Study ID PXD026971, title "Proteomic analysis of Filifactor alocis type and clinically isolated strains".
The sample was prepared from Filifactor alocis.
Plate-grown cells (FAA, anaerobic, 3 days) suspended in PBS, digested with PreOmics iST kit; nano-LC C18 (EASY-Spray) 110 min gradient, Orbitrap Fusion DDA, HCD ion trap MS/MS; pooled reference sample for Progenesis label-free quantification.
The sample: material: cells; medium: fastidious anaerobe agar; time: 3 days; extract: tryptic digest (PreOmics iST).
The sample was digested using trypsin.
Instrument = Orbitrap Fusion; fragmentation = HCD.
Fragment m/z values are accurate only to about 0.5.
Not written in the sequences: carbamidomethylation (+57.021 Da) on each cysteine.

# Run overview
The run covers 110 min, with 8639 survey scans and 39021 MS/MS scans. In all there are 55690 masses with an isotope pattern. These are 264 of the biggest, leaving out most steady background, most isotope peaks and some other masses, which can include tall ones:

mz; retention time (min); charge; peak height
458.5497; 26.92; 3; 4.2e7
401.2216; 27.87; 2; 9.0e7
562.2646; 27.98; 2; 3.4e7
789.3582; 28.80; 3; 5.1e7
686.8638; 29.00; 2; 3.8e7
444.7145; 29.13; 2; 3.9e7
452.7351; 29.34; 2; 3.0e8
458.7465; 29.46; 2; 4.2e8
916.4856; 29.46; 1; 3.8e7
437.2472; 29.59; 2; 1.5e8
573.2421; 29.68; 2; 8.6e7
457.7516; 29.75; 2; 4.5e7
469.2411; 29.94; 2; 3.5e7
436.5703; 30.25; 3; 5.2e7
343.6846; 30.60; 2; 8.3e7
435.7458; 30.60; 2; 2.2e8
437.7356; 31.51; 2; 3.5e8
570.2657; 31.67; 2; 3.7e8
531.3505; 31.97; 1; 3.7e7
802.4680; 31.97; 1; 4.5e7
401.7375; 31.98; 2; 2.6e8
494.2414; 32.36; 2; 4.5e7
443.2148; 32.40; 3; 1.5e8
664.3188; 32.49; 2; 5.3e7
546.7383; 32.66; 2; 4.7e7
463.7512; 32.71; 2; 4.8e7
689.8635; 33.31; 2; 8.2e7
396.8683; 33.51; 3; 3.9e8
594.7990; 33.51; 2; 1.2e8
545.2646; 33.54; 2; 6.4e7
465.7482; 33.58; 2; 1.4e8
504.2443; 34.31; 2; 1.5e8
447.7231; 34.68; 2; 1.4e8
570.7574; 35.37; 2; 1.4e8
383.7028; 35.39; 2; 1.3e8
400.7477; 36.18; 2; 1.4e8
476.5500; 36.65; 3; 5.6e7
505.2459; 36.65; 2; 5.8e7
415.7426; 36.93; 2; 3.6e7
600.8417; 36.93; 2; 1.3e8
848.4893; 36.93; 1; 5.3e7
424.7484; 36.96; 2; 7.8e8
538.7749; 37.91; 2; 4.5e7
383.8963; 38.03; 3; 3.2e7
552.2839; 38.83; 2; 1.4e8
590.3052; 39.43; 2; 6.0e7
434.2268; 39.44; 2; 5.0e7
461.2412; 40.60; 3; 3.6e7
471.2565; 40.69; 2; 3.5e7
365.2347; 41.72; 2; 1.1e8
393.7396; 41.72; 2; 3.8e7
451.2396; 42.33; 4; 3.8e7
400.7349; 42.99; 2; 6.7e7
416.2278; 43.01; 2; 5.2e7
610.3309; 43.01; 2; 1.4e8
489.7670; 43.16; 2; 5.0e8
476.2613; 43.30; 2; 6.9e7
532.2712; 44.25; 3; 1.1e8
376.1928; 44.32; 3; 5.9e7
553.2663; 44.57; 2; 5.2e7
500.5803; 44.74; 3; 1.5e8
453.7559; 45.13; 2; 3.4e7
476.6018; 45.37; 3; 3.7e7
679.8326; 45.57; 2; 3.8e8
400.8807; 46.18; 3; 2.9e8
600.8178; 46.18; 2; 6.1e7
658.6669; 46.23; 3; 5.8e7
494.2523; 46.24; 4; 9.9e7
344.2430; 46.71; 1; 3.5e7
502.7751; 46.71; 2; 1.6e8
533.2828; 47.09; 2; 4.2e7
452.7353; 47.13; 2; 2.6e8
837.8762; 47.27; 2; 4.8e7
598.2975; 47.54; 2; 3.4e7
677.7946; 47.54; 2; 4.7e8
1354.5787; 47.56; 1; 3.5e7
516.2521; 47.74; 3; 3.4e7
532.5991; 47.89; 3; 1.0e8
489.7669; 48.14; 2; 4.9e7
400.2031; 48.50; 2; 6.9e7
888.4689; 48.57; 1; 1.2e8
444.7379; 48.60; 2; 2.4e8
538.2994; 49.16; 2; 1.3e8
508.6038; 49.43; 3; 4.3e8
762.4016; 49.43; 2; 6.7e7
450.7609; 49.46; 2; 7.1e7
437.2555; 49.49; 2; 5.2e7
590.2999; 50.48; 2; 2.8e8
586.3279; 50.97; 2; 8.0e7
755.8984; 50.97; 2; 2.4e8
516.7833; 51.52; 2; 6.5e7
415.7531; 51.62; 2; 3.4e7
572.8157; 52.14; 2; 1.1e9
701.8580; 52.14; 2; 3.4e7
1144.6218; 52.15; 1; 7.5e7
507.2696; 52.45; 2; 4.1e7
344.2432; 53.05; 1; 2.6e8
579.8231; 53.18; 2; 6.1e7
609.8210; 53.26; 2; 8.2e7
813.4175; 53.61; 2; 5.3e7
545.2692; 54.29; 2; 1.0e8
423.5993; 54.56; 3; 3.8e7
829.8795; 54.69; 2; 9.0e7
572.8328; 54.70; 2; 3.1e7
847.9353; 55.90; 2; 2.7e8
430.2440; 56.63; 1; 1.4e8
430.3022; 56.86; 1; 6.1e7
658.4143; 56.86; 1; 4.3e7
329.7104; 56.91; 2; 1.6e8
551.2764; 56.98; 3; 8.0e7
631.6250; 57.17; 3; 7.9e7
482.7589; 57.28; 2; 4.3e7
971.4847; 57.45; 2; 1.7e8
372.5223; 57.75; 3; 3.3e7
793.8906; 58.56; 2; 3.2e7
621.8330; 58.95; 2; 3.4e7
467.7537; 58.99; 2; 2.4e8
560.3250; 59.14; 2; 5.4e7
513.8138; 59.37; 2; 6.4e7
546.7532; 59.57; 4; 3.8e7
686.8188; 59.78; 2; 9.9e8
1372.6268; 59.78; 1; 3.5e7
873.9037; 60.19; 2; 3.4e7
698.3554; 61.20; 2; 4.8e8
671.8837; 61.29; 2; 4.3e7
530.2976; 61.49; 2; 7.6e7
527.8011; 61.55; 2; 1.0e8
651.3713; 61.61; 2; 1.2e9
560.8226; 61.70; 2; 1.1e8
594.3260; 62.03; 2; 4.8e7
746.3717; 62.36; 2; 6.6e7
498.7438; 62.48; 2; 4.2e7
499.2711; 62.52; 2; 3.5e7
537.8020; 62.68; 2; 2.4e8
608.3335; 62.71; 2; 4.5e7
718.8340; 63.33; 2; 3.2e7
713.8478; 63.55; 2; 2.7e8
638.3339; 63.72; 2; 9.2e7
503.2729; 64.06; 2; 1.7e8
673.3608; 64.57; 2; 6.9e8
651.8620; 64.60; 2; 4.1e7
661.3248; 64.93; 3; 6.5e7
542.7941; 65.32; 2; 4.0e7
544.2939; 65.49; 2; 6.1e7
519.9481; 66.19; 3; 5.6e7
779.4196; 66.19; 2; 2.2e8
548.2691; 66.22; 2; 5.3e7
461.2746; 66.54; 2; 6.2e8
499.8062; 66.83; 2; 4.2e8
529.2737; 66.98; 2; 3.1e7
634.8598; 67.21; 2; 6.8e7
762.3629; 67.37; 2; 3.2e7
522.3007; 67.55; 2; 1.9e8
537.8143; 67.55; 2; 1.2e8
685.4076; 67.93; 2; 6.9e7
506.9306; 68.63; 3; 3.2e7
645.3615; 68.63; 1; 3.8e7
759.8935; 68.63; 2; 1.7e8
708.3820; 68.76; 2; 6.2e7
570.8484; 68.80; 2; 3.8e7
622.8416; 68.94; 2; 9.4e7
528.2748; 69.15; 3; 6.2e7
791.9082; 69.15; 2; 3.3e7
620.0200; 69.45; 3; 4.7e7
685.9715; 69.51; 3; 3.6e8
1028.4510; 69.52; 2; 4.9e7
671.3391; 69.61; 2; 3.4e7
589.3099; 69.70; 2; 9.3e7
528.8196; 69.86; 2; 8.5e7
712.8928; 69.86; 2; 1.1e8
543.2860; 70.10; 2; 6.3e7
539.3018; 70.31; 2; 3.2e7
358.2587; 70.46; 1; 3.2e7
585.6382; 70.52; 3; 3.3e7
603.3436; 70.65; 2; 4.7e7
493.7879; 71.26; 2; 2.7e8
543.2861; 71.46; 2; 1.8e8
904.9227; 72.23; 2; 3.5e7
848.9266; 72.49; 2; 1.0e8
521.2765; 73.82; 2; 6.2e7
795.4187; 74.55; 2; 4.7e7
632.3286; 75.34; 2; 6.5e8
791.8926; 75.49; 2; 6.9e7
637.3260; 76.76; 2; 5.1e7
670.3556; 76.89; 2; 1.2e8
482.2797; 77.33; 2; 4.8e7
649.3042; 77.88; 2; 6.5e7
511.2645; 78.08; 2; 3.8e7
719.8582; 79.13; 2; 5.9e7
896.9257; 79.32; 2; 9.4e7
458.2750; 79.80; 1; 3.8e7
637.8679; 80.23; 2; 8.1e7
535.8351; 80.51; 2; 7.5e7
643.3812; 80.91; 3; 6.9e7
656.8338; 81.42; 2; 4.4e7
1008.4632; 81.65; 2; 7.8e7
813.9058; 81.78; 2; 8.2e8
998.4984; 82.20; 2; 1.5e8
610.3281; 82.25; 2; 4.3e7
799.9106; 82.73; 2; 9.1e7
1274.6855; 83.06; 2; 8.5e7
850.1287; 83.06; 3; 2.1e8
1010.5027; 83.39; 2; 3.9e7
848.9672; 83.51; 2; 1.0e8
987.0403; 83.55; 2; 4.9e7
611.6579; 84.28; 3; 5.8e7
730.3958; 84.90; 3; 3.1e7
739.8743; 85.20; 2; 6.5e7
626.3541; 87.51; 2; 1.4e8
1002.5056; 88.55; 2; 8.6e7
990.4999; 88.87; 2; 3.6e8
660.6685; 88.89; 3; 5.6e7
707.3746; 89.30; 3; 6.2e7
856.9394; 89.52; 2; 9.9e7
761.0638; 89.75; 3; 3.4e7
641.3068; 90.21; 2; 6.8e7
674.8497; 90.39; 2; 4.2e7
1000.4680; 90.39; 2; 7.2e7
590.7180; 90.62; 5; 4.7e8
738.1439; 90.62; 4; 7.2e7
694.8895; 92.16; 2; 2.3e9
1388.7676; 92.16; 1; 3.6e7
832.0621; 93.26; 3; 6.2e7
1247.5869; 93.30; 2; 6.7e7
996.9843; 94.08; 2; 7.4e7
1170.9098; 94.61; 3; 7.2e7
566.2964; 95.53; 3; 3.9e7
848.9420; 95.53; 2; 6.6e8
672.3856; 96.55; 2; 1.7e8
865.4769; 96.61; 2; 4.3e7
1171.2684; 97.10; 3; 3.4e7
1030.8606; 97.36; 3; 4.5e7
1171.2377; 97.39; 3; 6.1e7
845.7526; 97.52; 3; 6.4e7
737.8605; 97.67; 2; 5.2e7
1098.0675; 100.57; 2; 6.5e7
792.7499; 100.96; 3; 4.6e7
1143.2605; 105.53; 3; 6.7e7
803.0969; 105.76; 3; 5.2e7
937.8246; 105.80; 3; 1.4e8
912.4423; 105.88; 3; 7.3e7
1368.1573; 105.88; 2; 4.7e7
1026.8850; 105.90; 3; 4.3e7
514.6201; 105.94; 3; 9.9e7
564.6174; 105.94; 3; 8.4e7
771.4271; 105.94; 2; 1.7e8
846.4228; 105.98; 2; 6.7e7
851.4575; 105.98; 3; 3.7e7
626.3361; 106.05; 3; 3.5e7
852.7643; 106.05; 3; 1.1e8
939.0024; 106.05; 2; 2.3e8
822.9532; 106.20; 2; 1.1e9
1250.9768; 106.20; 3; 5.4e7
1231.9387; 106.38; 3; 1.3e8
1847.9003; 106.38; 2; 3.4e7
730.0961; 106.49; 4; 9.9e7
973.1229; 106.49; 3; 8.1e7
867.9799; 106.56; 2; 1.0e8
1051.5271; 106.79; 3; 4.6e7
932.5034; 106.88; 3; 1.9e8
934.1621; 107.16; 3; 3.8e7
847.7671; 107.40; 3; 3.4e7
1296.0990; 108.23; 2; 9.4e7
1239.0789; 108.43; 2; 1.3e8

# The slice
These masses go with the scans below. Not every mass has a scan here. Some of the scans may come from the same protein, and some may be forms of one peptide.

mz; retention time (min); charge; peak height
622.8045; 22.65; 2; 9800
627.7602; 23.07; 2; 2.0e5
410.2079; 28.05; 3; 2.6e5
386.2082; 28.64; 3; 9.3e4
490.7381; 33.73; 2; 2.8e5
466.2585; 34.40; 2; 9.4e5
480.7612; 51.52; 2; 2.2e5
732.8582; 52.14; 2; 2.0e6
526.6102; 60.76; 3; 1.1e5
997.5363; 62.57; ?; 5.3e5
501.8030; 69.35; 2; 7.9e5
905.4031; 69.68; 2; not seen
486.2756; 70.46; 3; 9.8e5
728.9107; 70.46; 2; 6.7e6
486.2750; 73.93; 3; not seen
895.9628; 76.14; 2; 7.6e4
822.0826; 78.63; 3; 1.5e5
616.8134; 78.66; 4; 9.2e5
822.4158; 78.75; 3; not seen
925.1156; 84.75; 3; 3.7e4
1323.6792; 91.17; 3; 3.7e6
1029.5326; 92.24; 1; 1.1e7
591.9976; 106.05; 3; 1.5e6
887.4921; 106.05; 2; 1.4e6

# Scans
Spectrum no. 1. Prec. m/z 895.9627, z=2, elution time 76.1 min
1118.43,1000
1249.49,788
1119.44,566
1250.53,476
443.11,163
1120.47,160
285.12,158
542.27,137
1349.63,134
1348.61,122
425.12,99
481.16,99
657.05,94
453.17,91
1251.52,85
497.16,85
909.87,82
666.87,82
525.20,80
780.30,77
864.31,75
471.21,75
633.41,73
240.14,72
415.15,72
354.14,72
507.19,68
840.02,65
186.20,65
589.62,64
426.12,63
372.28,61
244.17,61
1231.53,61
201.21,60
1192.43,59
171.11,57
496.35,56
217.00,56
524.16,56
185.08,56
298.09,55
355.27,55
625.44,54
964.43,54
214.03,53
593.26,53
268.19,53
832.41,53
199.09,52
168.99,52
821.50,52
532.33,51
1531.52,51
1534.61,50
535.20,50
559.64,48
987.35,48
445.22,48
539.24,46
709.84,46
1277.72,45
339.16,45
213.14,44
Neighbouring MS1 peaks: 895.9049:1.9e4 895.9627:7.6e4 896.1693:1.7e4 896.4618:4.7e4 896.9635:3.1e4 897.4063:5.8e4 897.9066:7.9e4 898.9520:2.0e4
Suggested sequence: ASVNAVMPTEMTITAVR, high
Source protein: Outer membrane efflux protein (HMPREF0389_01565, D6GTX5)
Fragment matches: 1118.43 = y10 | 559.64 = y10++ | 1249.49 = y11 | 625.44 = y11++ | 1348.61 = y12 | 443.11 = b5 | 1231.53 = y11-H2O | 240.14 = b3-H2O | 354.14 = b4-H2O | 425.12 = b5-H2O | 524.16 = b6-H2O | 525.20 = b6-NH3 | 415.15 = a5 | 542.27 = b6 or y5-NH3 | 1119.44 = y10 iso1 | 1250.53 = y11 iso1

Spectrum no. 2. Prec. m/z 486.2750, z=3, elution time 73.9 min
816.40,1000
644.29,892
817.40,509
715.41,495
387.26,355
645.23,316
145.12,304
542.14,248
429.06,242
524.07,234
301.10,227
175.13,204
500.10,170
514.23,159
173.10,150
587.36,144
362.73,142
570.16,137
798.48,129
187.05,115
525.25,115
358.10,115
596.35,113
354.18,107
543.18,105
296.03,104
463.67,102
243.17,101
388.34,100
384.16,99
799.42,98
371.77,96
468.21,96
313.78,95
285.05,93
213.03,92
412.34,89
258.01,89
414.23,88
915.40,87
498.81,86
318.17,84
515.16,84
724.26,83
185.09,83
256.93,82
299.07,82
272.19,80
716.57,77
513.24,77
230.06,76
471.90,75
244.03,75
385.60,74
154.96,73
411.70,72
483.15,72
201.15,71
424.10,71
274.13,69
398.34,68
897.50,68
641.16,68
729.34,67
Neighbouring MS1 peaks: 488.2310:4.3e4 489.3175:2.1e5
Suggested sequence: AGDGQLVTAGSILVR, very high
Source protein: Large ribosomal subunit protein bL27 (rpmA, D6GS74)
Fragment matches: 175.13 = y1 | 274.13 = y2 | 387.26 = y3 | 587.36 = y5 | 644.29 = y6 | 715.41 = y7 | 358.10 = y7++ | 816.40 = y8 | 915.40 = y9 | 244.03 = b3 | 301.10 = b4 | 429.06 = b5 | 542.14 = b6 | 641.16 = b7 | 371.77 = b8++ | 897.50 = y9-H2O | 724.26 = b8-H2O | 362.73 = b8-H2O++ | 398.34 = b9-H2O++ | 514.23 = a6 | 388.34 = y3 iso1 | 543.18 = b6 iso1 | 645.23 = y6 iso1 | 716.57 = y7 iso1 | 817.40 = y8 iso1

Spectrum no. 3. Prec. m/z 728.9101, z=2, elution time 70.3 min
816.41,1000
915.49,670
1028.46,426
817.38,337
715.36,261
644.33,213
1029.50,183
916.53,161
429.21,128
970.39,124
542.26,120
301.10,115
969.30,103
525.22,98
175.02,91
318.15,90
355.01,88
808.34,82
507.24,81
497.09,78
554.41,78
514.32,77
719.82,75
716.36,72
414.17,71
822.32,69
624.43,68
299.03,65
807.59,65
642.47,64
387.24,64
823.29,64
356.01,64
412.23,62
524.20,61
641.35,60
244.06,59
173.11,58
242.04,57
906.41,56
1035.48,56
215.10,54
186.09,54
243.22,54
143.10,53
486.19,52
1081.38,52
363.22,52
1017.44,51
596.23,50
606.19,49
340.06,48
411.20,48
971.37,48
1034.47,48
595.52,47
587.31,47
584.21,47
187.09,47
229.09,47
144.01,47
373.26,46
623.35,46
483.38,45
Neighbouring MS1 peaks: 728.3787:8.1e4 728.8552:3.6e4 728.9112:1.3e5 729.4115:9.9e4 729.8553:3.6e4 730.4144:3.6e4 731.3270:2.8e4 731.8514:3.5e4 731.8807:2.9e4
Same neutral mass as scan 2, in a different charge state, but 4 min earlier. The peaks in common include scan 2's b7, y1, y3, y5, y6, y7, y8 and y9.
Suggested sequence: AGDGQLVTAGSILVR, very high
Source protein: Large ribosomal subunit protein bL27 (rpmA, D6GS74)
Fragment matches: 175.02 = y1 | 387.24 = y3 | 587.31 = y5 | 644.33 = y6 | 715.36 = y7 | 816.41 = y8 | 915.49 = y9 | 1028.46 = y10 | 244.06 = b3 | 301.10 = b4 | 429.21 = b5 | 542.26 = b6 | 641.35 = b7 | 411.20 = b5-H2O | 412.23 = b5-NH3 | 524.20 = b6-H2O | 525.22 = b6-NH3 | 719.82 = parent-H2O++ | 716.36 = y7 iso1 | 817.38 = y8 iso1 | 916.53 = y9 iso1 | 1029.50 = y10 iso1

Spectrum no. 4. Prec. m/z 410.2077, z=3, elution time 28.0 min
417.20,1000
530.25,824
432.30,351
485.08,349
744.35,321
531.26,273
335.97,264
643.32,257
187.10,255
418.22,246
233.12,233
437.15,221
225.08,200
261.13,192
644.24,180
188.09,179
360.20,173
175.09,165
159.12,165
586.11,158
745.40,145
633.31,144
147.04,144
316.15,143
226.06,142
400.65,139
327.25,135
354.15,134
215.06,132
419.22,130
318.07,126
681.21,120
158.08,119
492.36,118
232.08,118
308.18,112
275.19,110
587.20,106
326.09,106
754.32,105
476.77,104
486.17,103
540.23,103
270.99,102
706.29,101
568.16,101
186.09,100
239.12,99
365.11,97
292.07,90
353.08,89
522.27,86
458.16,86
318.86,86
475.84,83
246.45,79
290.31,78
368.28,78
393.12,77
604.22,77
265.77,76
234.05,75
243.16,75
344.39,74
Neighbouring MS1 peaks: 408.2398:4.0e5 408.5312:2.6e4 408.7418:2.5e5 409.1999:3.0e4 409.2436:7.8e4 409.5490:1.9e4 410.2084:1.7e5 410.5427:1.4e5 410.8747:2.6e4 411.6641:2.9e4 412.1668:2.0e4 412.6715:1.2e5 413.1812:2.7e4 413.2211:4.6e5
Suggested sequence: MESHTIIGQGR, very high
Source protein: ABC transporter permease (HMPREF0389_01035, D6GQR0)
Fragment matches: 175.09 = y1 | 232.08 = y2 | 360.20 = y3 | 417.20 = y4 | 530.25 = y5 | 265.77 = y5++ | 643.32 = y6 | 744.35 = y7 | 261.13 = b2 | 586.11 = b5 | 158.08 = y1-NH3 | 215.06 = y2-NH3 | 432.30 = y8-H2O++ | 568.16 = b5-H2O | 485.08 = b4 or y9++ | 418.22 = y4 iso1 | 531.26 = y5 iso1 | 745.40 = y7 iso1

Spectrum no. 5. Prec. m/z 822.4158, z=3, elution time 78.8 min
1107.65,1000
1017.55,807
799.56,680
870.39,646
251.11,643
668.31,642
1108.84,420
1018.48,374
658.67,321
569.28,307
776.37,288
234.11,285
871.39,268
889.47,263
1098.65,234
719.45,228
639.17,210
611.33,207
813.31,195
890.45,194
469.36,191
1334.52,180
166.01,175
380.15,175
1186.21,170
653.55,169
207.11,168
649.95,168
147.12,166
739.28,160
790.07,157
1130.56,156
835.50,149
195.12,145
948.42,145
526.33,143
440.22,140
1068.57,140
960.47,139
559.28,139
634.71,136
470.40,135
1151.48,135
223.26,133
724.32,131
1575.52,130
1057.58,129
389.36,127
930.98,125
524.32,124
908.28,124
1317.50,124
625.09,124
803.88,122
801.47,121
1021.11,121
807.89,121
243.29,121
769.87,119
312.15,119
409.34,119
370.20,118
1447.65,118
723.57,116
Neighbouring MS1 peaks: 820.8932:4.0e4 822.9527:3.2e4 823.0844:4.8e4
Suggested sequence: IHPGTNVGIGGDDTLFAMVEGHVK selected as M+1, very high
Source protein: Large ribosomal subunit protein bL27 (rpmA, D6GS74)
Fragment matches: 147.12 = y1 | 440.22 = y4 | 569.28 = y5 | 668.31 = y6 | 799.56 = y7 | 870.39 = y8 | 1017.55 = y9 | 1130.56 = y10 | 1107.65 = y22++ | 251.11 = b2 | 719.45 = b7 | 776.37 = b8 | 889.47 = b9 | 1334.52 = b14 | 1447.65 = b15 | 724.32 = b15++ | 948.42 = b19++ | 1098.65 = y22-H2O++ | 871.39 = y8 iso1 | 1018.48 = y9 iso1

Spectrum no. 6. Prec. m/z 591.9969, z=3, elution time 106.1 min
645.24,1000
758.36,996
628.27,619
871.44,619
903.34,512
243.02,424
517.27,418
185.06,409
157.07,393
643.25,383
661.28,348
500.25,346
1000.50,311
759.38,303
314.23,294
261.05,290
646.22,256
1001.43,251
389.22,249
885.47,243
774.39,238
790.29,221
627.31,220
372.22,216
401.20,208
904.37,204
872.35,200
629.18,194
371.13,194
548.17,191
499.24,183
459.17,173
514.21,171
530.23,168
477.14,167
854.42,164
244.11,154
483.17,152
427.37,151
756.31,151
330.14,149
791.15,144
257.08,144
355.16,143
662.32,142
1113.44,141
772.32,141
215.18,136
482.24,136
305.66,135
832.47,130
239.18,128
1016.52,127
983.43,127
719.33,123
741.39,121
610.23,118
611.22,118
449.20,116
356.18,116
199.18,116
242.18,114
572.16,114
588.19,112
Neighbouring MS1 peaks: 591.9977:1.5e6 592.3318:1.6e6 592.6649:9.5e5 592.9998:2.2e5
Suggested sequence: LAIESFLELLQQQNK, very high
Source protein: Outer membrane efflux protein (HMPREF0389_01565, D6GTX5)
Fragment matches: 261.05 = y2 | 389.22 = y3 | 517.27 = y4 | 645.24 = y5 | 758.36 = y6 | 871.44 = y7 | 1000.50 = y8 | 1113.44 = y9 | 185.06 = b2 | 514.21 = b5 | 661.28 = b6 | 774.39 = b7 | 903.34 = b8 | 1016.52 = b9 | 243.02 = y2-H2O | 371.13 = y3-H2O | 499.24 = y4-H2O | 628.27 = y5-NH3 | 854.42 = y7-NH3 | 983.43 = y8-NH3 | 643.25 = b6-H2O | 157.07 = a2 | 629.18 = y5-NH3 iso1 | 646.22 = y5 iso1 | 662.32 = b6 iso1 | 759.38 = y6 iso1 | 872.35 = y7 iso1 | 904.37 = b8 iso1 | 1001.43 = y8 iso1

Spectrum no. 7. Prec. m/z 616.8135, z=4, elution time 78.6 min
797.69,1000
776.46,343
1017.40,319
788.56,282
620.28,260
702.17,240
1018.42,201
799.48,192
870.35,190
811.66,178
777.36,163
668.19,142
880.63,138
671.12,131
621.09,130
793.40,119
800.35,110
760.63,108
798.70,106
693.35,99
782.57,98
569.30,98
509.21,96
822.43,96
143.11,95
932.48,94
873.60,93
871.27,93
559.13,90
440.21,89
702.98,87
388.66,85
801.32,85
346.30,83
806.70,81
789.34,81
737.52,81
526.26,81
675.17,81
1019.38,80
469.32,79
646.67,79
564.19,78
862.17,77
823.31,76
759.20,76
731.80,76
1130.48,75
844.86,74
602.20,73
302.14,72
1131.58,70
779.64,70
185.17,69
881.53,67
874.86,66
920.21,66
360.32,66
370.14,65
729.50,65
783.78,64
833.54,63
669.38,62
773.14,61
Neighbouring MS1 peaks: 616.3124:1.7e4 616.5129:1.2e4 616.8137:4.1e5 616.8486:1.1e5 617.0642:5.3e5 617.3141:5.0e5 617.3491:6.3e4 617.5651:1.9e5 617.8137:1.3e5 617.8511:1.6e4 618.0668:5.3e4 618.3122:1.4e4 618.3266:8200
Suggested sequence: IHPGTNVGIGGDDTLFAMVEGHVK, very high
Source protein: Large ribosomal subunit protein bL27 (rpmA, D6GS74)
Fragment matches: 440.21 = y4 | 569.30 = y5 | 799.48 = y7 | 870.35 = y8 | 1017.40 = y9 | 509.21 = y9++ | 1130.48 = y10 | 788.56 = y15++ | 526.26 = y15+++ | 844.86 = y16++ | 873.60 = y17++ | 620.28 = b6 | 360.32 = b7++ | 776.46 = b8 | 388.66 = b8++ | 797.69 = b16++ | 833.54 = b17++ | 602.20 = b6-H2O | 668.19 = y6 or b14++ | 621.09 = b6 iso1 | 777.36 = b8 iso1 | 800.35 = y7 iso1 | 871.27 = y8 iso1 | 1018.42 = y9 iso1

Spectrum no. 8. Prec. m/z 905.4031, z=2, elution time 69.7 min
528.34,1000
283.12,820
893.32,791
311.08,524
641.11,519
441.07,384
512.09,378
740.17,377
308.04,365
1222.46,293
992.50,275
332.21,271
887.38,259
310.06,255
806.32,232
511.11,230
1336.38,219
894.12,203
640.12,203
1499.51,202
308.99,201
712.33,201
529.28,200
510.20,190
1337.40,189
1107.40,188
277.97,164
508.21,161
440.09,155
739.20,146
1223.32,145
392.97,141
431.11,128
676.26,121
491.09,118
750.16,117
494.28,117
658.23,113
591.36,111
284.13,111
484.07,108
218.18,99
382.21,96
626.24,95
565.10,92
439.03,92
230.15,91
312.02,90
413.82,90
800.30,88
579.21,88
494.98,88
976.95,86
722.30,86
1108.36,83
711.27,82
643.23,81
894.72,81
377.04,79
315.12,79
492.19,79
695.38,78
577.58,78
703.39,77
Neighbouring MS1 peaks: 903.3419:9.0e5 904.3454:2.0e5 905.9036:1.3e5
Suggested sequence: YFYNDDVSYDPVNAK, very high
Source protein: Outer membrane efflux protein (HMPREF0389_01565, D6GTX5)
Fragment matches: 218.18 = y2 | 332.21 = y3 | 431.11 = y4 | 528.34 = y5 | 643.23 = y6 | 806.32 = y7 | 893.32 = y8 | 992.50 = y9 | 1107.40 = y10 | 1222.46 = y11 | 1336.38 = y12 | 1499.51 = y13 | 311.08 = b2 | 703.39 = b5 | 315.12 = y3-NH3 | 510.20 = y5-H2O | 511.11 = y5-NH3 | 626.24 = y6-NH3 | 800.30 = b6-H2O | 283.12 = a2 | 529.28 = y5 iso1 | 894.12 = y8 iso1 | 1108.36 = y10 iso1 | 1223.32 = y11 iso1 | 1337.40 = y12 iso1

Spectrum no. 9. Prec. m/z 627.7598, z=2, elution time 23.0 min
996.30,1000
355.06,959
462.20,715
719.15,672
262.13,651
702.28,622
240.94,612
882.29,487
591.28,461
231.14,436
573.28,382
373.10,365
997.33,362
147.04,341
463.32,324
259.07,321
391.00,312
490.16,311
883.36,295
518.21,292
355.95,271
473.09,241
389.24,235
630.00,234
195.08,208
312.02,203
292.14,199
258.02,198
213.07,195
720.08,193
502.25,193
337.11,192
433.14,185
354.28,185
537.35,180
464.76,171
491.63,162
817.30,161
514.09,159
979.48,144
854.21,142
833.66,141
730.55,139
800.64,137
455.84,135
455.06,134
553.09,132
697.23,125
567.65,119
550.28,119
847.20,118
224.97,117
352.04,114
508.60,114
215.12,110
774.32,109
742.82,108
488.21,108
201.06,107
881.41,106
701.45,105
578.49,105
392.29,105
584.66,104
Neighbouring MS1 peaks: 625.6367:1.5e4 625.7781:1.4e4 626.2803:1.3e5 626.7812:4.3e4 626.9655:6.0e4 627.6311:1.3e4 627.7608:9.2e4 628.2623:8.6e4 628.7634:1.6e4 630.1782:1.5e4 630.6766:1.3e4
Suggested sequence: EENYQEAEDK, very high
Source protein: Outer membrane efflux protein (HMPREF0389_01565, D6GTX5)
Fragment matches: 147.04 = y1 | 262.13 = y2 | 391.00 = y3 | 462.20 = y4 | 591.28 = y5 | 719.15 = y6 | 882.29 = y7 | 996.30 = y8 | 259.07 = b2 | 373.10 = b3 | 240.94 = b2-H2O | 355.06 = b3-H2O | 518.21 = b4-H2O | 847.20 = b7-NH3 | 231.14 = a2 | 355.95 = b3-H2O iso1 | 720.08 = y6 iso1 | 883.36 = y7 iso1 | 997.33 = y8 iso1

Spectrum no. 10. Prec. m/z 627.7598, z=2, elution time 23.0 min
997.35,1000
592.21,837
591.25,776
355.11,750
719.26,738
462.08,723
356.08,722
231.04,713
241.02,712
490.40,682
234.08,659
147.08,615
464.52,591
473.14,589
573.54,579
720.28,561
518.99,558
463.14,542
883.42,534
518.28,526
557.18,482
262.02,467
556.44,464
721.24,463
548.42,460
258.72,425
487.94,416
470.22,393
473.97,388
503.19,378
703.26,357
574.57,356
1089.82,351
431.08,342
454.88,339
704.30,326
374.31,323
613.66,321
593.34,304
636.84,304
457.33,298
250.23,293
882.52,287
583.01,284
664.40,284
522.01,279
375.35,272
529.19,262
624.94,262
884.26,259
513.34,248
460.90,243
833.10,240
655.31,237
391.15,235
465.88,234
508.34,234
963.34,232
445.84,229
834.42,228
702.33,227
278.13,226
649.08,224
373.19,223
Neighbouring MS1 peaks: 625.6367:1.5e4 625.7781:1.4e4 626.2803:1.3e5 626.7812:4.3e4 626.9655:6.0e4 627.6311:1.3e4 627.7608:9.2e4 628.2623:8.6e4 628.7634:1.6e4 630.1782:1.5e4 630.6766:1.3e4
The same precursor as scan 9 and at about the same time. The peaks in common include scan 9's y1, y2, y3, y4, y5, y6 and y7.
Suggested sequence: EENYQEAEDK, very high
Source protein: Outer membrane efflux protein (HMPREF0389_01565, D6GTX5)
Fragment matches: 147.08 = y1 | 262.02 = y2 | 391.15 = y3 | 462.08 = y4 | 591.25 = y5 | 719.26 = y6 | 882.52 = y7 | 702.33 = y6-NH3 | 241.02 = b2-H2O | 355.11 = b3-H2O | 231.04 = a2 | 373.19 = b3 or y3-H2O

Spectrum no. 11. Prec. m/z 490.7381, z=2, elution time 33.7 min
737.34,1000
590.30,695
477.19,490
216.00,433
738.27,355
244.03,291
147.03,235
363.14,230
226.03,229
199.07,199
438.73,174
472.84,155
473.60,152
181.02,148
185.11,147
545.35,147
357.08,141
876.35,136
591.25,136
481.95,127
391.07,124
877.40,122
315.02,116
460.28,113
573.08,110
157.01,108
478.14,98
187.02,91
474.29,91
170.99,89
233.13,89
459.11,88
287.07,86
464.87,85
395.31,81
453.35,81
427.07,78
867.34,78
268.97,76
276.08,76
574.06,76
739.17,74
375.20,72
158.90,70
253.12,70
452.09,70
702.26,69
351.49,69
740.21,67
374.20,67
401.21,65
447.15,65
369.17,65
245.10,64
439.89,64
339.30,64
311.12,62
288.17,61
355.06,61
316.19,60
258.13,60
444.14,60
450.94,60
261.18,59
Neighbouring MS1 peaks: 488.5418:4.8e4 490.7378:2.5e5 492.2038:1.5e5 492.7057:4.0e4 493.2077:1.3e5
Suggested sequence: NEFLNSEK, very high
Source protein: Outer membrane efflux protein (HMPREF0389_01565, D6GTX5)
Fragment matches: 147.03 = y1 | 276.08 = y2 | 477.19 = y4 | 590.30 = y5 | 737.34 = y6 | 369.17 = y6++ | 244.03 = b2 | 391.07 = b3 | 258.13 = y2-H2O | 226.03 = b2-H2O | 374.20 = b3-NH3 | 216.00 = a2 | 363.14 = y3 or a3 | 481.95 = parent-H2O++ | 478.14 = y4 iso1 | 591.25 = y5 iso1 | 738.27 = y6 iso1

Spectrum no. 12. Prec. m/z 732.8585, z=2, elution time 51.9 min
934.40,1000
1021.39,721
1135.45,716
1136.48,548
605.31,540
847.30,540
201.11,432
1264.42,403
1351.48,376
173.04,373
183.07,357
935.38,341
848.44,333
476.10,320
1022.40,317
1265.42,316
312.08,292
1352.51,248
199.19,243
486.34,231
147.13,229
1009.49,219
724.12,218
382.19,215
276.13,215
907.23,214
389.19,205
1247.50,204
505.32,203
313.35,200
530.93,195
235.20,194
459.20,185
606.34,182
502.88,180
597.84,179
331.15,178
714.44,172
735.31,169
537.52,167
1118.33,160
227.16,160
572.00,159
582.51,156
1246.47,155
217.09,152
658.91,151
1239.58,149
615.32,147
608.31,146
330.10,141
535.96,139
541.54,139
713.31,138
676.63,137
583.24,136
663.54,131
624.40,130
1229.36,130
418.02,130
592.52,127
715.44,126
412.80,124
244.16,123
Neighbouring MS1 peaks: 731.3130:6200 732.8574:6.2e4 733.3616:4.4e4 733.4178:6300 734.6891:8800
Suggested sequence: LSENSSLEESLEK, very high
Source protein: ABC transporter permease (HMPREF0389_01035, D6GQR0)
Fragment matches: 147.13 = y1 | 276.13 = y2 | 389.19 = y3 | 476.10 = y4 | 605.31 = y5 | 847.30 = y7 | 934.40 = y8 | 1021.39 = y9 | 1135.45 = y10 | 1264.42 = y11 | 1351.48 = y12 | 201.11 = b2 | 330.10 = b3 | 530.93 = b5 | 1118.33 = y10-NH3 | 1246.47 = y11-H2O | 1247.50 = y11-NH3 | 183.07 = b2-H2O | 312.08 = b3-H2O | 713.31 = b7-H2O | 173.04 = a2 | 606.34 = y5 iso1 | 848.44 = y7 iso1 | 935.38 = y8 iso1 | 1022.40 = y9 iso1 | 1136.48 = y10 iso1 | 1265.42 = y11 iso1 | 1352.51 = y12 iso1

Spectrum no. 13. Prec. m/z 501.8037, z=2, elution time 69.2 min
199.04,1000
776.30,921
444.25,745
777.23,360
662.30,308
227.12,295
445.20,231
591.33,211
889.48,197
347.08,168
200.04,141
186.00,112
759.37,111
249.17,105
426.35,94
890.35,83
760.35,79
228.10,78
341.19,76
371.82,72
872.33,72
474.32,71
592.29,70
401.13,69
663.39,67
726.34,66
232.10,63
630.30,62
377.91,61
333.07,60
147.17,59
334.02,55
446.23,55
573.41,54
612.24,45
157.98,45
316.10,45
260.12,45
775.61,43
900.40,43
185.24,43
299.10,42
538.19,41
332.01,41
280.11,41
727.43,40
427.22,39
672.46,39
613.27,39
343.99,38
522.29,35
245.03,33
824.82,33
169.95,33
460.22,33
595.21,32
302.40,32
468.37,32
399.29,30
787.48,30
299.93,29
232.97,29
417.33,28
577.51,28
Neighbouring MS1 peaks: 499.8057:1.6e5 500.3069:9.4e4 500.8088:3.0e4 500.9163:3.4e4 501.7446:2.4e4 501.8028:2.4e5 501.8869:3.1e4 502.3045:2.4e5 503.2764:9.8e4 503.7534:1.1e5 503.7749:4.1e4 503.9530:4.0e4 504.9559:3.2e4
Suggested sequence: LLNAFPSLK, very high
Source protein: ABC transporter permease (HMPREF0389_01035, D6GQR0)
Fragment matches: 147.17 = y1 | 260.12 = y2 | 347.08 = y3 | 444.25 = y4 | 591.33 = y5 | 662.30 = y6 | 776.30 = y7 | 889.48 = y8 | 227.12 = b2 | 341.19 = b3 | 759.37 = y7-NH3 | 726.34 = b7-NH3 | 199.04 = a2 | 445.20 = y4 iso1 | 592.29 = y5 iso1 | 663.39 = y6 iso1 | 727.43 = b7-NH3 iso1 | 777.23 = y7 iso1 | 890.35 = y8 iso1

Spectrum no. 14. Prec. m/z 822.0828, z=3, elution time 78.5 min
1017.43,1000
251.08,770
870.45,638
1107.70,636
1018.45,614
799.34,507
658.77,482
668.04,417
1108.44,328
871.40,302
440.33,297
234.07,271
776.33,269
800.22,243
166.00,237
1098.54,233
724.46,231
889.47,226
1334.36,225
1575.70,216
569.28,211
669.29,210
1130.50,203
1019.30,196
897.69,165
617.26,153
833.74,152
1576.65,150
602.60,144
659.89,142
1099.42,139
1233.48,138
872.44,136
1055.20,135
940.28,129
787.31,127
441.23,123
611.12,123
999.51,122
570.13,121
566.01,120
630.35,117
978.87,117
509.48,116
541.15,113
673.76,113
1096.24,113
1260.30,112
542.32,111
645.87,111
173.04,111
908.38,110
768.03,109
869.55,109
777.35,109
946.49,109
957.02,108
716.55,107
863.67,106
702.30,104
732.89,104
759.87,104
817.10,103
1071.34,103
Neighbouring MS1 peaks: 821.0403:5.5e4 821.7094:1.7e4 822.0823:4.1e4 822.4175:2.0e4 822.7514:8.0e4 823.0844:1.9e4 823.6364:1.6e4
Same neutral mass as scan 7, at another charge and at about the same time. Recurring here: that scan's b17++, y4, y5, y7, y8, y9, y9++ and y10.
Suggested sequence: IHPGTNVGIGGDDTLFAMVEGHVK, very high
Source protein: Large ribosomal subunit protein bL27 (rpmA, D6GS74)
Fragment matches: 440.33 = y4 | 569.28 = y5 | 799.34 = y7 | 870.45 = y8 | 1017.43 = y9 | 509.48 = y9++ | 1130.50 = y10 | 566.01 = y10++ | 673.76 = y12++ | 759.87 = y14++ | 1575.70 = y15 | 1107.70 = y22++ | 251.08 = b2 | 776.33 = b8 | 889.47 = b9 | 946.49 = b10 | 1233.48 = b13 | 617.26 = b13++ | 668.04 = b14++ | 724.46 = b15++ | 833.74 = b17++ | 999.51 = y9-H2O | 1098.54 = y22-H2O++ | 702.30 = b7-NH3 | 658.77 = b14-H2O++ | 777.35 = b8 iso1 | 800.22 = y7 iso1 | 871.40 = y8 iso1 | 1018.45 = y9 iso1 | 1576.65 = y15 iso1

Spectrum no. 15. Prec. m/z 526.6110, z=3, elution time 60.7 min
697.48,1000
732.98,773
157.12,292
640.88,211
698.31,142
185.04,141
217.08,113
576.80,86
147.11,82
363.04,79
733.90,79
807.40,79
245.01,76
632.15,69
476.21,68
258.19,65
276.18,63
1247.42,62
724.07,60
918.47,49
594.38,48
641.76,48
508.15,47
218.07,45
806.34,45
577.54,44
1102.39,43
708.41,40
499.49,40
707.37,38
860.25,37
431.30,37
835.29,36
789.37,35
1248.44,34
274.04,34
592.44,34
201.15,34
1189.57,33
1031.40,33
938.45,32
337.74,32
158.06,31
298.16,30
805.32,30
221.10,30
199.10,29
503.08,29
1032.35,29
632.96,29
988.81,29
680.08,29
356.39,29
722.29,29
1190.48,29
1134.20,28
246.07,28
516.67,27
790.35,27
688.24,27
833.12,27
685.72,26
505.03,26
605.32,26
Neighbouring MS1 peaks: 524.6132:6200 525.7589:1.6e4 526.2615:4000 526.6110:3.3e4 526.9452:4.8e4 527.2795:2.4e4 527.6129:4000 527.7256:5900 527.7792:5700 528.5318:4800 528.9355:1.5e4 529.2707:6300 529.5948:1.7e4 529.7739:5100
Suggested sequence: LALQERFDELSEK, very high
Source protein: ABC transporter permease (HMPREF0389_01035, D6GQR0)
Fragment matches: 147.11 = y1 | 276.18 = y2 | 363.04 = y3 | 476.21 = y4 | 605.32 = y5 | 576.80 = y9++ | 640.88 = y10++ | 697.48 = y11++ | 732.98 = y12++ | 185.04 = b2 | 298.16 = b3 | 258.19 = y2-H2O | 157.12 = a2

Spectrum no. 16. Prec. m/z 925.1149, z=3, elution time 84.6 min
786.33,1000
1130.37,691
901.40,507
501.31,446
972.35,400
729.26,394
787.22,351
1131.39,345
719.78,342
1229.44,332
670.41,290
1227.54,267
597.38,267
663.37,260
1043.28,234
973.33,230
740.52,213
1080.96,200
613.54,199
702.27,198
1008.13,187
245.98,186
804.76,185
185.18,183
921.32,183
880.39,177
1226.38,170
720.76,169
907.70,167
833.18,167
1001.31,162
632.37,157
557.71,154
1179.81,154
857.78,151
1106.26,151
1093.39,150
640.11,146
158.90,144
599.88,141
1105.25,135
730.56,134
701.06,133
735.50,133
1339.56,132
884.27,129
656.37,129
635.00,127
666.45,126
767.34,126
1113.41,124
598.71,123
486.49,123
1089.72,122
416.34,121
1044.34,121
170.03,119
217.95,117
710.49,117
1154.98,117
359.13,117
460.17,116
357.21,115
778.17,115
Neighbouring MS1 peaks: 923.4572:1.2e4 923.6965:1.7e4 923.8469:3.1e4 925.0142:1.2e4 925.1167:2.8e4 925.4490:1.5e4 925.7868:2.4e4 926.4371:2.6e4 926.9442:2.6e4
Suggested sequence: no reliable match

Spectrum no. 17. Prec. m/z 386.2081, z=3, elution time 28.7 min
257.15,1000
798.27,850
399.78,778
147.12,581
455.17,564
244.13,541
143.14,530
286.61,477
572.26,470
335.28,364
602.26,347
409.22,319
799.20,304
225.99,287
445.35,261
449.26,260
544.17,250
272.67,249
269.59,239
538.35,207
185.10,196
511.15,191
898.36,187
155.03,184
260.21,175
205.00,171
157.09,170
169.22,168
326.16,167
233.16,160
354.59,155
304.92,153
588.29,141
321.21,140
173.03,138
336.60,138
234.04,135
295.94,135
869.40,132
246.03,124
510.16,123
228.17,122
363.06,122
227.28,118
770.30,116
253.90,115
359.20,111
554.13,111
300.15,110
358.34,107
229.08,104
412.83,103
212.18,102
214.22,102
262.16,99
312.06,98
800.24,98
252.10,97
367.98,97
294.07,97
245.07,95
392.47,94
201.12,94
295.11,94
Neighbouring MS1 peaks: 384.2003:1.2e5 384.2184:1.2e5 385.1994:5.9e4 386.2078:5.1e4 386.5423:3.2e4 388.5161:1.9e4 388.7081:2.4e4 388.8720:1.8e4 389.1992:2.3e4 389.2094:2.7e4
Suggested sequence: HRDYPEVLK, very high
Source protein: ABC transporter permease (HMPREF0389_01035, D6GQR0)
Fragment matches: 147.12 = y1 | 260.21 = y2 | 359.20 = y3 | 409.22 = b3 | 572.26 = b4 | 286.61 = b4++ | 335.28 = b5++ | 798.27 = b6 | 399.78 = b6++ | 449.26 = b7++ | 326.16 = b5-H2O++ | 799.20 = b6 iso1

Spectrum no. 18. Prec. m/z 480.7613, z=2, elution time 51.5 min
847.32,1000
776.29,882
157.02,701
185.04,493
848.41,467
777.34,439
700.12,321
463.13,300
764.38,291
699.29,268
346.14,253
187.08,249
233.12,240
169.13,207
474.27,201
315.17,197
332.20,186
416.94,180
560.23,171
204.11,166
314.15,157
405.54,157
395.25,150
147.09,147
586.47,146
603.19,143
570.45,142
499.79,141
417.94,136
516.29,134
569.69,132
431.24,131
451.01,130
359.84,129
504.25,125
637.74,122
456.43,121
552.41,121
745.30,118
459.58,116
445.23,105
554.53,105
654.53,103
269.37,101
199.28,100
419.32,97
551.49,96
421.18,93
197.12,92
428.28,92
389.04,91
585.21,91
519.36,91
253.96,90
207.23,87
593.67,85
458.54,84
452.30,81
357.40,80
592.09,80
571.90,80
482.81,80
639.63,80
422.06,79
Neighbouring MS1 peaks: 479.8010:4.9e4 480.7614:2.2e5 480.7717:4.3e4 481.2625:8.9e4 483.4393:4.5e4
Suggested sequence: LAEEWKGK, moderate
Source protein: Uncharacterized protein (HMPREF0389_00550, D6GSJ2), if the peptide is right
Fragment matches: 147.09 = y1 | 204.11 = y2 | 332.20 = y3 | 776.29 = y6 | 847.32 = y7 | 185.04 = b2 | 314.15 = b3 | 187.08 = y2-NH3 | 157.02 = a2 | 315.17 = y3-NH3 or y5-H2O++ | 777.34 = y6 iso1 | 848.41 = y7 iso1

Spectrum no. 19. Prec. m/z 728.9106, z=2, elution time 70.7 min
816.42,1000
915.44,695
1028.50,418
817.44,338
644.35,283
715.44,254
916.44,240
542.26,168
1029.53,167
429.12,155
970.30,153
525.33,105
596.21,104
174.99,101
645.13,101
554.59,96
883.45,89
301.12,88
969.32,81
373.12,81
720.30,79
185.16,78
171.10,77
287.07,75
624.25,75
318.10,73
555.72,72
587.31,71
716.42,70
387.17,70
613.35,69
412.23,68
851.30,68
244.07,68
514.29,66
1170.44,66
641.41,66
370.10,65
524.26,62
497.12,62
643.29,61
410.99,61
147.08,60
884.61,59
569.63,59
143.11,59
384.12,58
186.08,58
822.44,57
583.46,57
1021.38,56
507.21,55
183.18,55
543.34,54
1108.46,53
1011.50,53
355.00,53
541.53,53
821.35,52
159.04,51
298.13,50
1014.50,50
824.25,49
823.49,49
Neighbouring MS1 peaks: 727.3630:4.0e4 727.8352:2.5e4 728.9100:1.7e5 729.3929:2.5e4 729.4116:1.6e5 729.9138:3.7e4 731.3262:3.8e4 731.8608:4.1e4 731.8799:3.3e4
The same precursor as scan 3 and at about the same time. Shared peaks include scan 3's y1, y3, y5, y6, y7, y8, y9 and y10.
Suggested sequence: AGDGQLVTAGSILVR, very high
Source protein: Large ribosomal subunit protein bL27 (rpmA, D6GS74)
Fragment matches: 174.99 = y1 | 387.17 = y3 | 587.31 = y5 | 644.35 = y6 | 715.44 = y7 | 816.42 = y8 | 915.44 = y9 | 1028.50 = y10 | 244.07 = b3 | 301.12 = b4 | 429.12 = b5 | 542.26 = b6 | 641.41 = b7 | 370.10 = y3-NH3 | 1011.50 = y10-NH3 | 410.99 = b5-H2O | 412.23 = b5-NH3 | 524.26 = b6-H2O | 525.33 = b6-NH3 | 624.25 = b7-NH3 | 514.29 = a6 | 543.34 = b6 iso1 | 716.42 = y7 iso1 | 817.44 = y8 iso1 | 916.44 = y9 iso1 | 1029.53 = y10 iso1

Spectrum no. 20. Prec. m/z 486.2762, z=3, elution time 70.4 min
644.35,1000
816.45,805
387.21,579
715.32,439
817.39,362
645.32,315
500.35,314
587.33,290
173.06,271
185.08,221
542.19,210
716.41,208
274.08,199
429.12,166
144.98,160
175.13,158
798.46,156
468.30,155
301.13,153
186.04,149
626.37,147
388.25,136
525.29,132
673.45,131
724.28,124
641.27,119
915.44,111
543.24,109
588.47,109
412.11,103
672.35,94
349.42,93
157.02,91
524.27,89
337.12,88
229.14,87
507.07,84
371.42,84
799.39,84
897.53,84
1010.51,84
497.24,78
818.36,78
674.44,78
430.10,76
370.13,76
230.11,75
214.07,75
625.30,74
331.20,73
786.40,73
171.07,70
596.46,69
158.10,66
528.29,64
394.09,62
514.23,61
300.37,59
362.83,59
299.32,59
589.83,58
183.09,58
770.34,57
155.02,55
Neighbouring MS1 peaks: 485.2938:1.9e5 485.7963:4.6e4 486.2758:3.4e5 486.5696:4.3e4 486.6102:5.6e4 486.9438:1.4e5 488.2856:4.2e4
The same neutral mass as scan 19, in a different charge state and at about the same time. Recurring here: that scan's b7, y1, y3, y5, y6, y7, y8 and y9.
Suggested sequence: AGDGQLVTAGSILVR, very high
Source protein: Large ribosomal subunit protein bL27 (rpmA, D6GS74)
Fragment matches: 175.13 = y1 | 274.08 = y2 | 387.21 = y3 | 500.35 = y4 | 587.33 = y5 | 644.35 = y6 | 715.32 = y7 | 816.45 = y8 | 915.44 = y9 | 301.13 = b4 | 429.12 = b5 | 542.19 = b6 | 641.27 = b7 | 157.02 = y1-H2O | 370.13 = y3-NH3 | 626.37 = y6-H2O | 798.46 = y8-H2O | 897.53 = y9-H2O | 412.11 = b5-NH3 | 524.27 = b6-H2O | 724.28 = b8-H2O | 362.83 = b8-H2O++ | 514.23 = a6 | 388.25 = y3 iso1 | 588.47 = y5 iso1 | 645.32 = y6 iso1 | 716.41 = y7 iso1 | 799.39 = y8-H2O iso1 | 817.39 = y8 iso1

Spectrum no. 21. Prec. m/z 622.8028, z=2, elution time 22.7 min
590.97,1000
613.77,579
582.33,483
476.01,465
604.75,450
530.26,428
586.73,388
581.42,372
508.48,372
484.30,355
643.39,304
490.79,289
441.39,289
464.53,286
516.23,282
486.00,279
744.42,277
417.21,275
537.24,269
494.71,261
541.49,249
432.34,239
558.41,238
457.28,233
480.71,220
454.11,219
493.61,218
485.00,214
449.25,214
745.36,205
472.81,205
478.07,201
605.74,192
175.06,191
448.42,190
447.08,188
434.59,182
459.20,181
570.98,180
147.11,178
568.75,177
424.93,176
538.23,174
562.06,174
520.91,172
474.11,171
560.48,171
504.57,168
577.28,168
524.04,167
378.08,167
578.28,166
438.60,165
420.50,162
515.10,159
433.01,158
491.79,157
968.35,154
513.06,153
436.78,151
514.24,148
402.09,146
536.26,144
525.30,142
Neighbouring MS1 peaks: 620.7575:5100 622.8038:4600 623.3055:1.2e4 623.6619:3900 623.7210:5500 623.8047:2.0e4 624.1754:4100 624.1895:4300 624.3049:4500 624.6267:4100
Compared with scan 4, the neutral mass is about 15.99 Da heavier. Shared peaks include that scan's y1, y4, y5, y6 and y7.
Suggested sequence: M[+15.9949]ESHTIIGQGR, high
Source protein: ABC transporter permease (HMPREF0389_01035, D6GQR0)
Fragment matches: 175.06 = y1 | 417.21 = y4 | 530.26 = y5 | 643.39 = y6 | 744.42 = y7 | 441.39 = y8++ | 968.35 = y9 | 485.00 = y9++ | 613.77 = parent-H2O++

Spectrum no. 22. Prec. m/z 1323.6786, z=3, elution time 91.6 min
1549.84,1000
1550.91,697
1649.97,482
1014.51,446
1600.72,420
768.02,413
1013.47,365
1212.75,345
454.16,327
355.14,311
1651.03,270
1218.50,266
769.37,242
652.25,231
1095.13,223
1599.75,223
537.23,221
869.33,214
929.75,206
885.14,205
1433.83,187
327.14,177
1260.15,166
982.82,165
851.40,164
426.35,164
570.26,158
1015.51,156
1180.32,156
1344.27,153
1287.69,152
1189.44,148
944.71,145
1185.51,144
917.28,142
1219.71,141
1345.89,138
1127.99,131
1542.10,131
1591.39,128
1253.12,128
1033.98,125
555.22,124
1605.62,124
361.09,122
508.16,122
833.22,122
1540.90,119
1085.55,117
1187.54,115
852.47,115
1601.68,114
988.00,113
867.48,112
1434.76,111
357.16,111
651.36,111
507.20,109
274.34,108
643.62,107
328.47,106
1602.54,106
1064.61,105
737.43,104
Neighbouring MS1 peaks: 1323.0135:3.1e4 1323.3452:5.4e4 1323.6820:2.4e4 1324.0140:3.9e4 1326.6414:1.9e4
Suggested sequence: no reliable match

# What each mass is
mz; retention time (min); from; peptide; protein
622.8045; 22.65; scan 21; M[+15.9949]ESHTIIGQGR; ABC transporter permease (D6GQR0)
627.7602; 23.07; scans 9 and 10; EENYQEAEDK; Outer membrane efflux protein (D6GTX5)
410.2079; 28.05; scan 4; MESHTIIGQGR; ABC transporter permease (D6GQR0)
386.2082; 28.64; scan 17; HRDYPEVLK; ABC transporter permease (D6GQR0)
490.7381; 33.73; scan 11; NEFLNSEK; Outer membrane efflux protein (D6GTX5)
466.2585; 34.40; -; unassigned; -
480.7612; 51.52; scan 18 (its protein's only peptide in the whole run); LAEEWKGK (uncertain); Uncharacterized protein (D6GSJ2), if the peptide is right (rests on one peptide)
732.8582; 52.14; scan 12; LSENSSLEESLEK; ABC transporter permease (D6GQR0)
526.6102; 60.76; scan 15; LALQERFDELSEK; ABC transporter permease (D6GQR0)
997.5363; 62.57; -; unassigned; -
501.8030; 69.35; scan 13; LLNAFPSLK; ABC transporter permease (D6GQR0)
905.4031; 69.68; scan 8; YFYNDDVSYDPVNAK; Outer membrane efflux protein (D6GTX5)
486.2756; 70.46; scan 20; AGDGQLVTAGSILVR; rpmA
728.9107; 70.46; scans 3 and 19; AGDGQLVTAGSILVR; rpmA
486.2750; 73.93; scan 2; AGDGQLVTAGSILVR; rpmA
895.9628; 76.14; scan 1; ASVNAVMPTEMTITAVR; Outer membrane efflux protein (D6GTX5)
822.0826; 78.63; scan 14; IHPGTNVGIGGDDTLFAMVEGHVK; rpmA
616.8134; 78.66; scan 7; IHPGTNVGIGGDDTLFAMVEGHVK; rpmA
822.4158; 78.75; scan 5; IHPGTNVGIGGDDTLFAMVEGHVK selected as M+1; rpmA
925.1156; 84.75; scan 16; unassigned; -
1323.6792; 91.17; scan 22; unassigned; -
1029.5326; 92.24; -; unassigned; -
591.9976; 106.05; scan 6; LAIESFLELLQQQNK; Outer membrane efflux protein (D6GTX5)
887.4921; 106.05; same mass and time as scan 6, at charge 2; LAIESFLELLQQQNK; Outer membrane efflux protein (D6GTX5)

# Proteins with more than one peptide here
- Scans 1, 6, 8, 9, 10 and 11: 5 peptides of Outer membrane efflux protein (HMPREF0389_01565, D6GTX5). These scans cover residues 26-42, 90-104, 121-135, 282-291 and 339-346 of its 376 residues.
- Scans 2, 3, 5, 7, 14, 19 and 20: 2 peptides of Large ribosomal subunit protein bL27 (rpmA, D6GS74). These scans cover residues 33-47 and 53-76 of its 92 residues.
- Scans 4, 12, 13, 15, 17 and 21: 5 peptides of ABC transporter permease (HMPREF0389_01035, D6GQR0). These scans cover residues 232-244 and 250-291 of its 298 residues.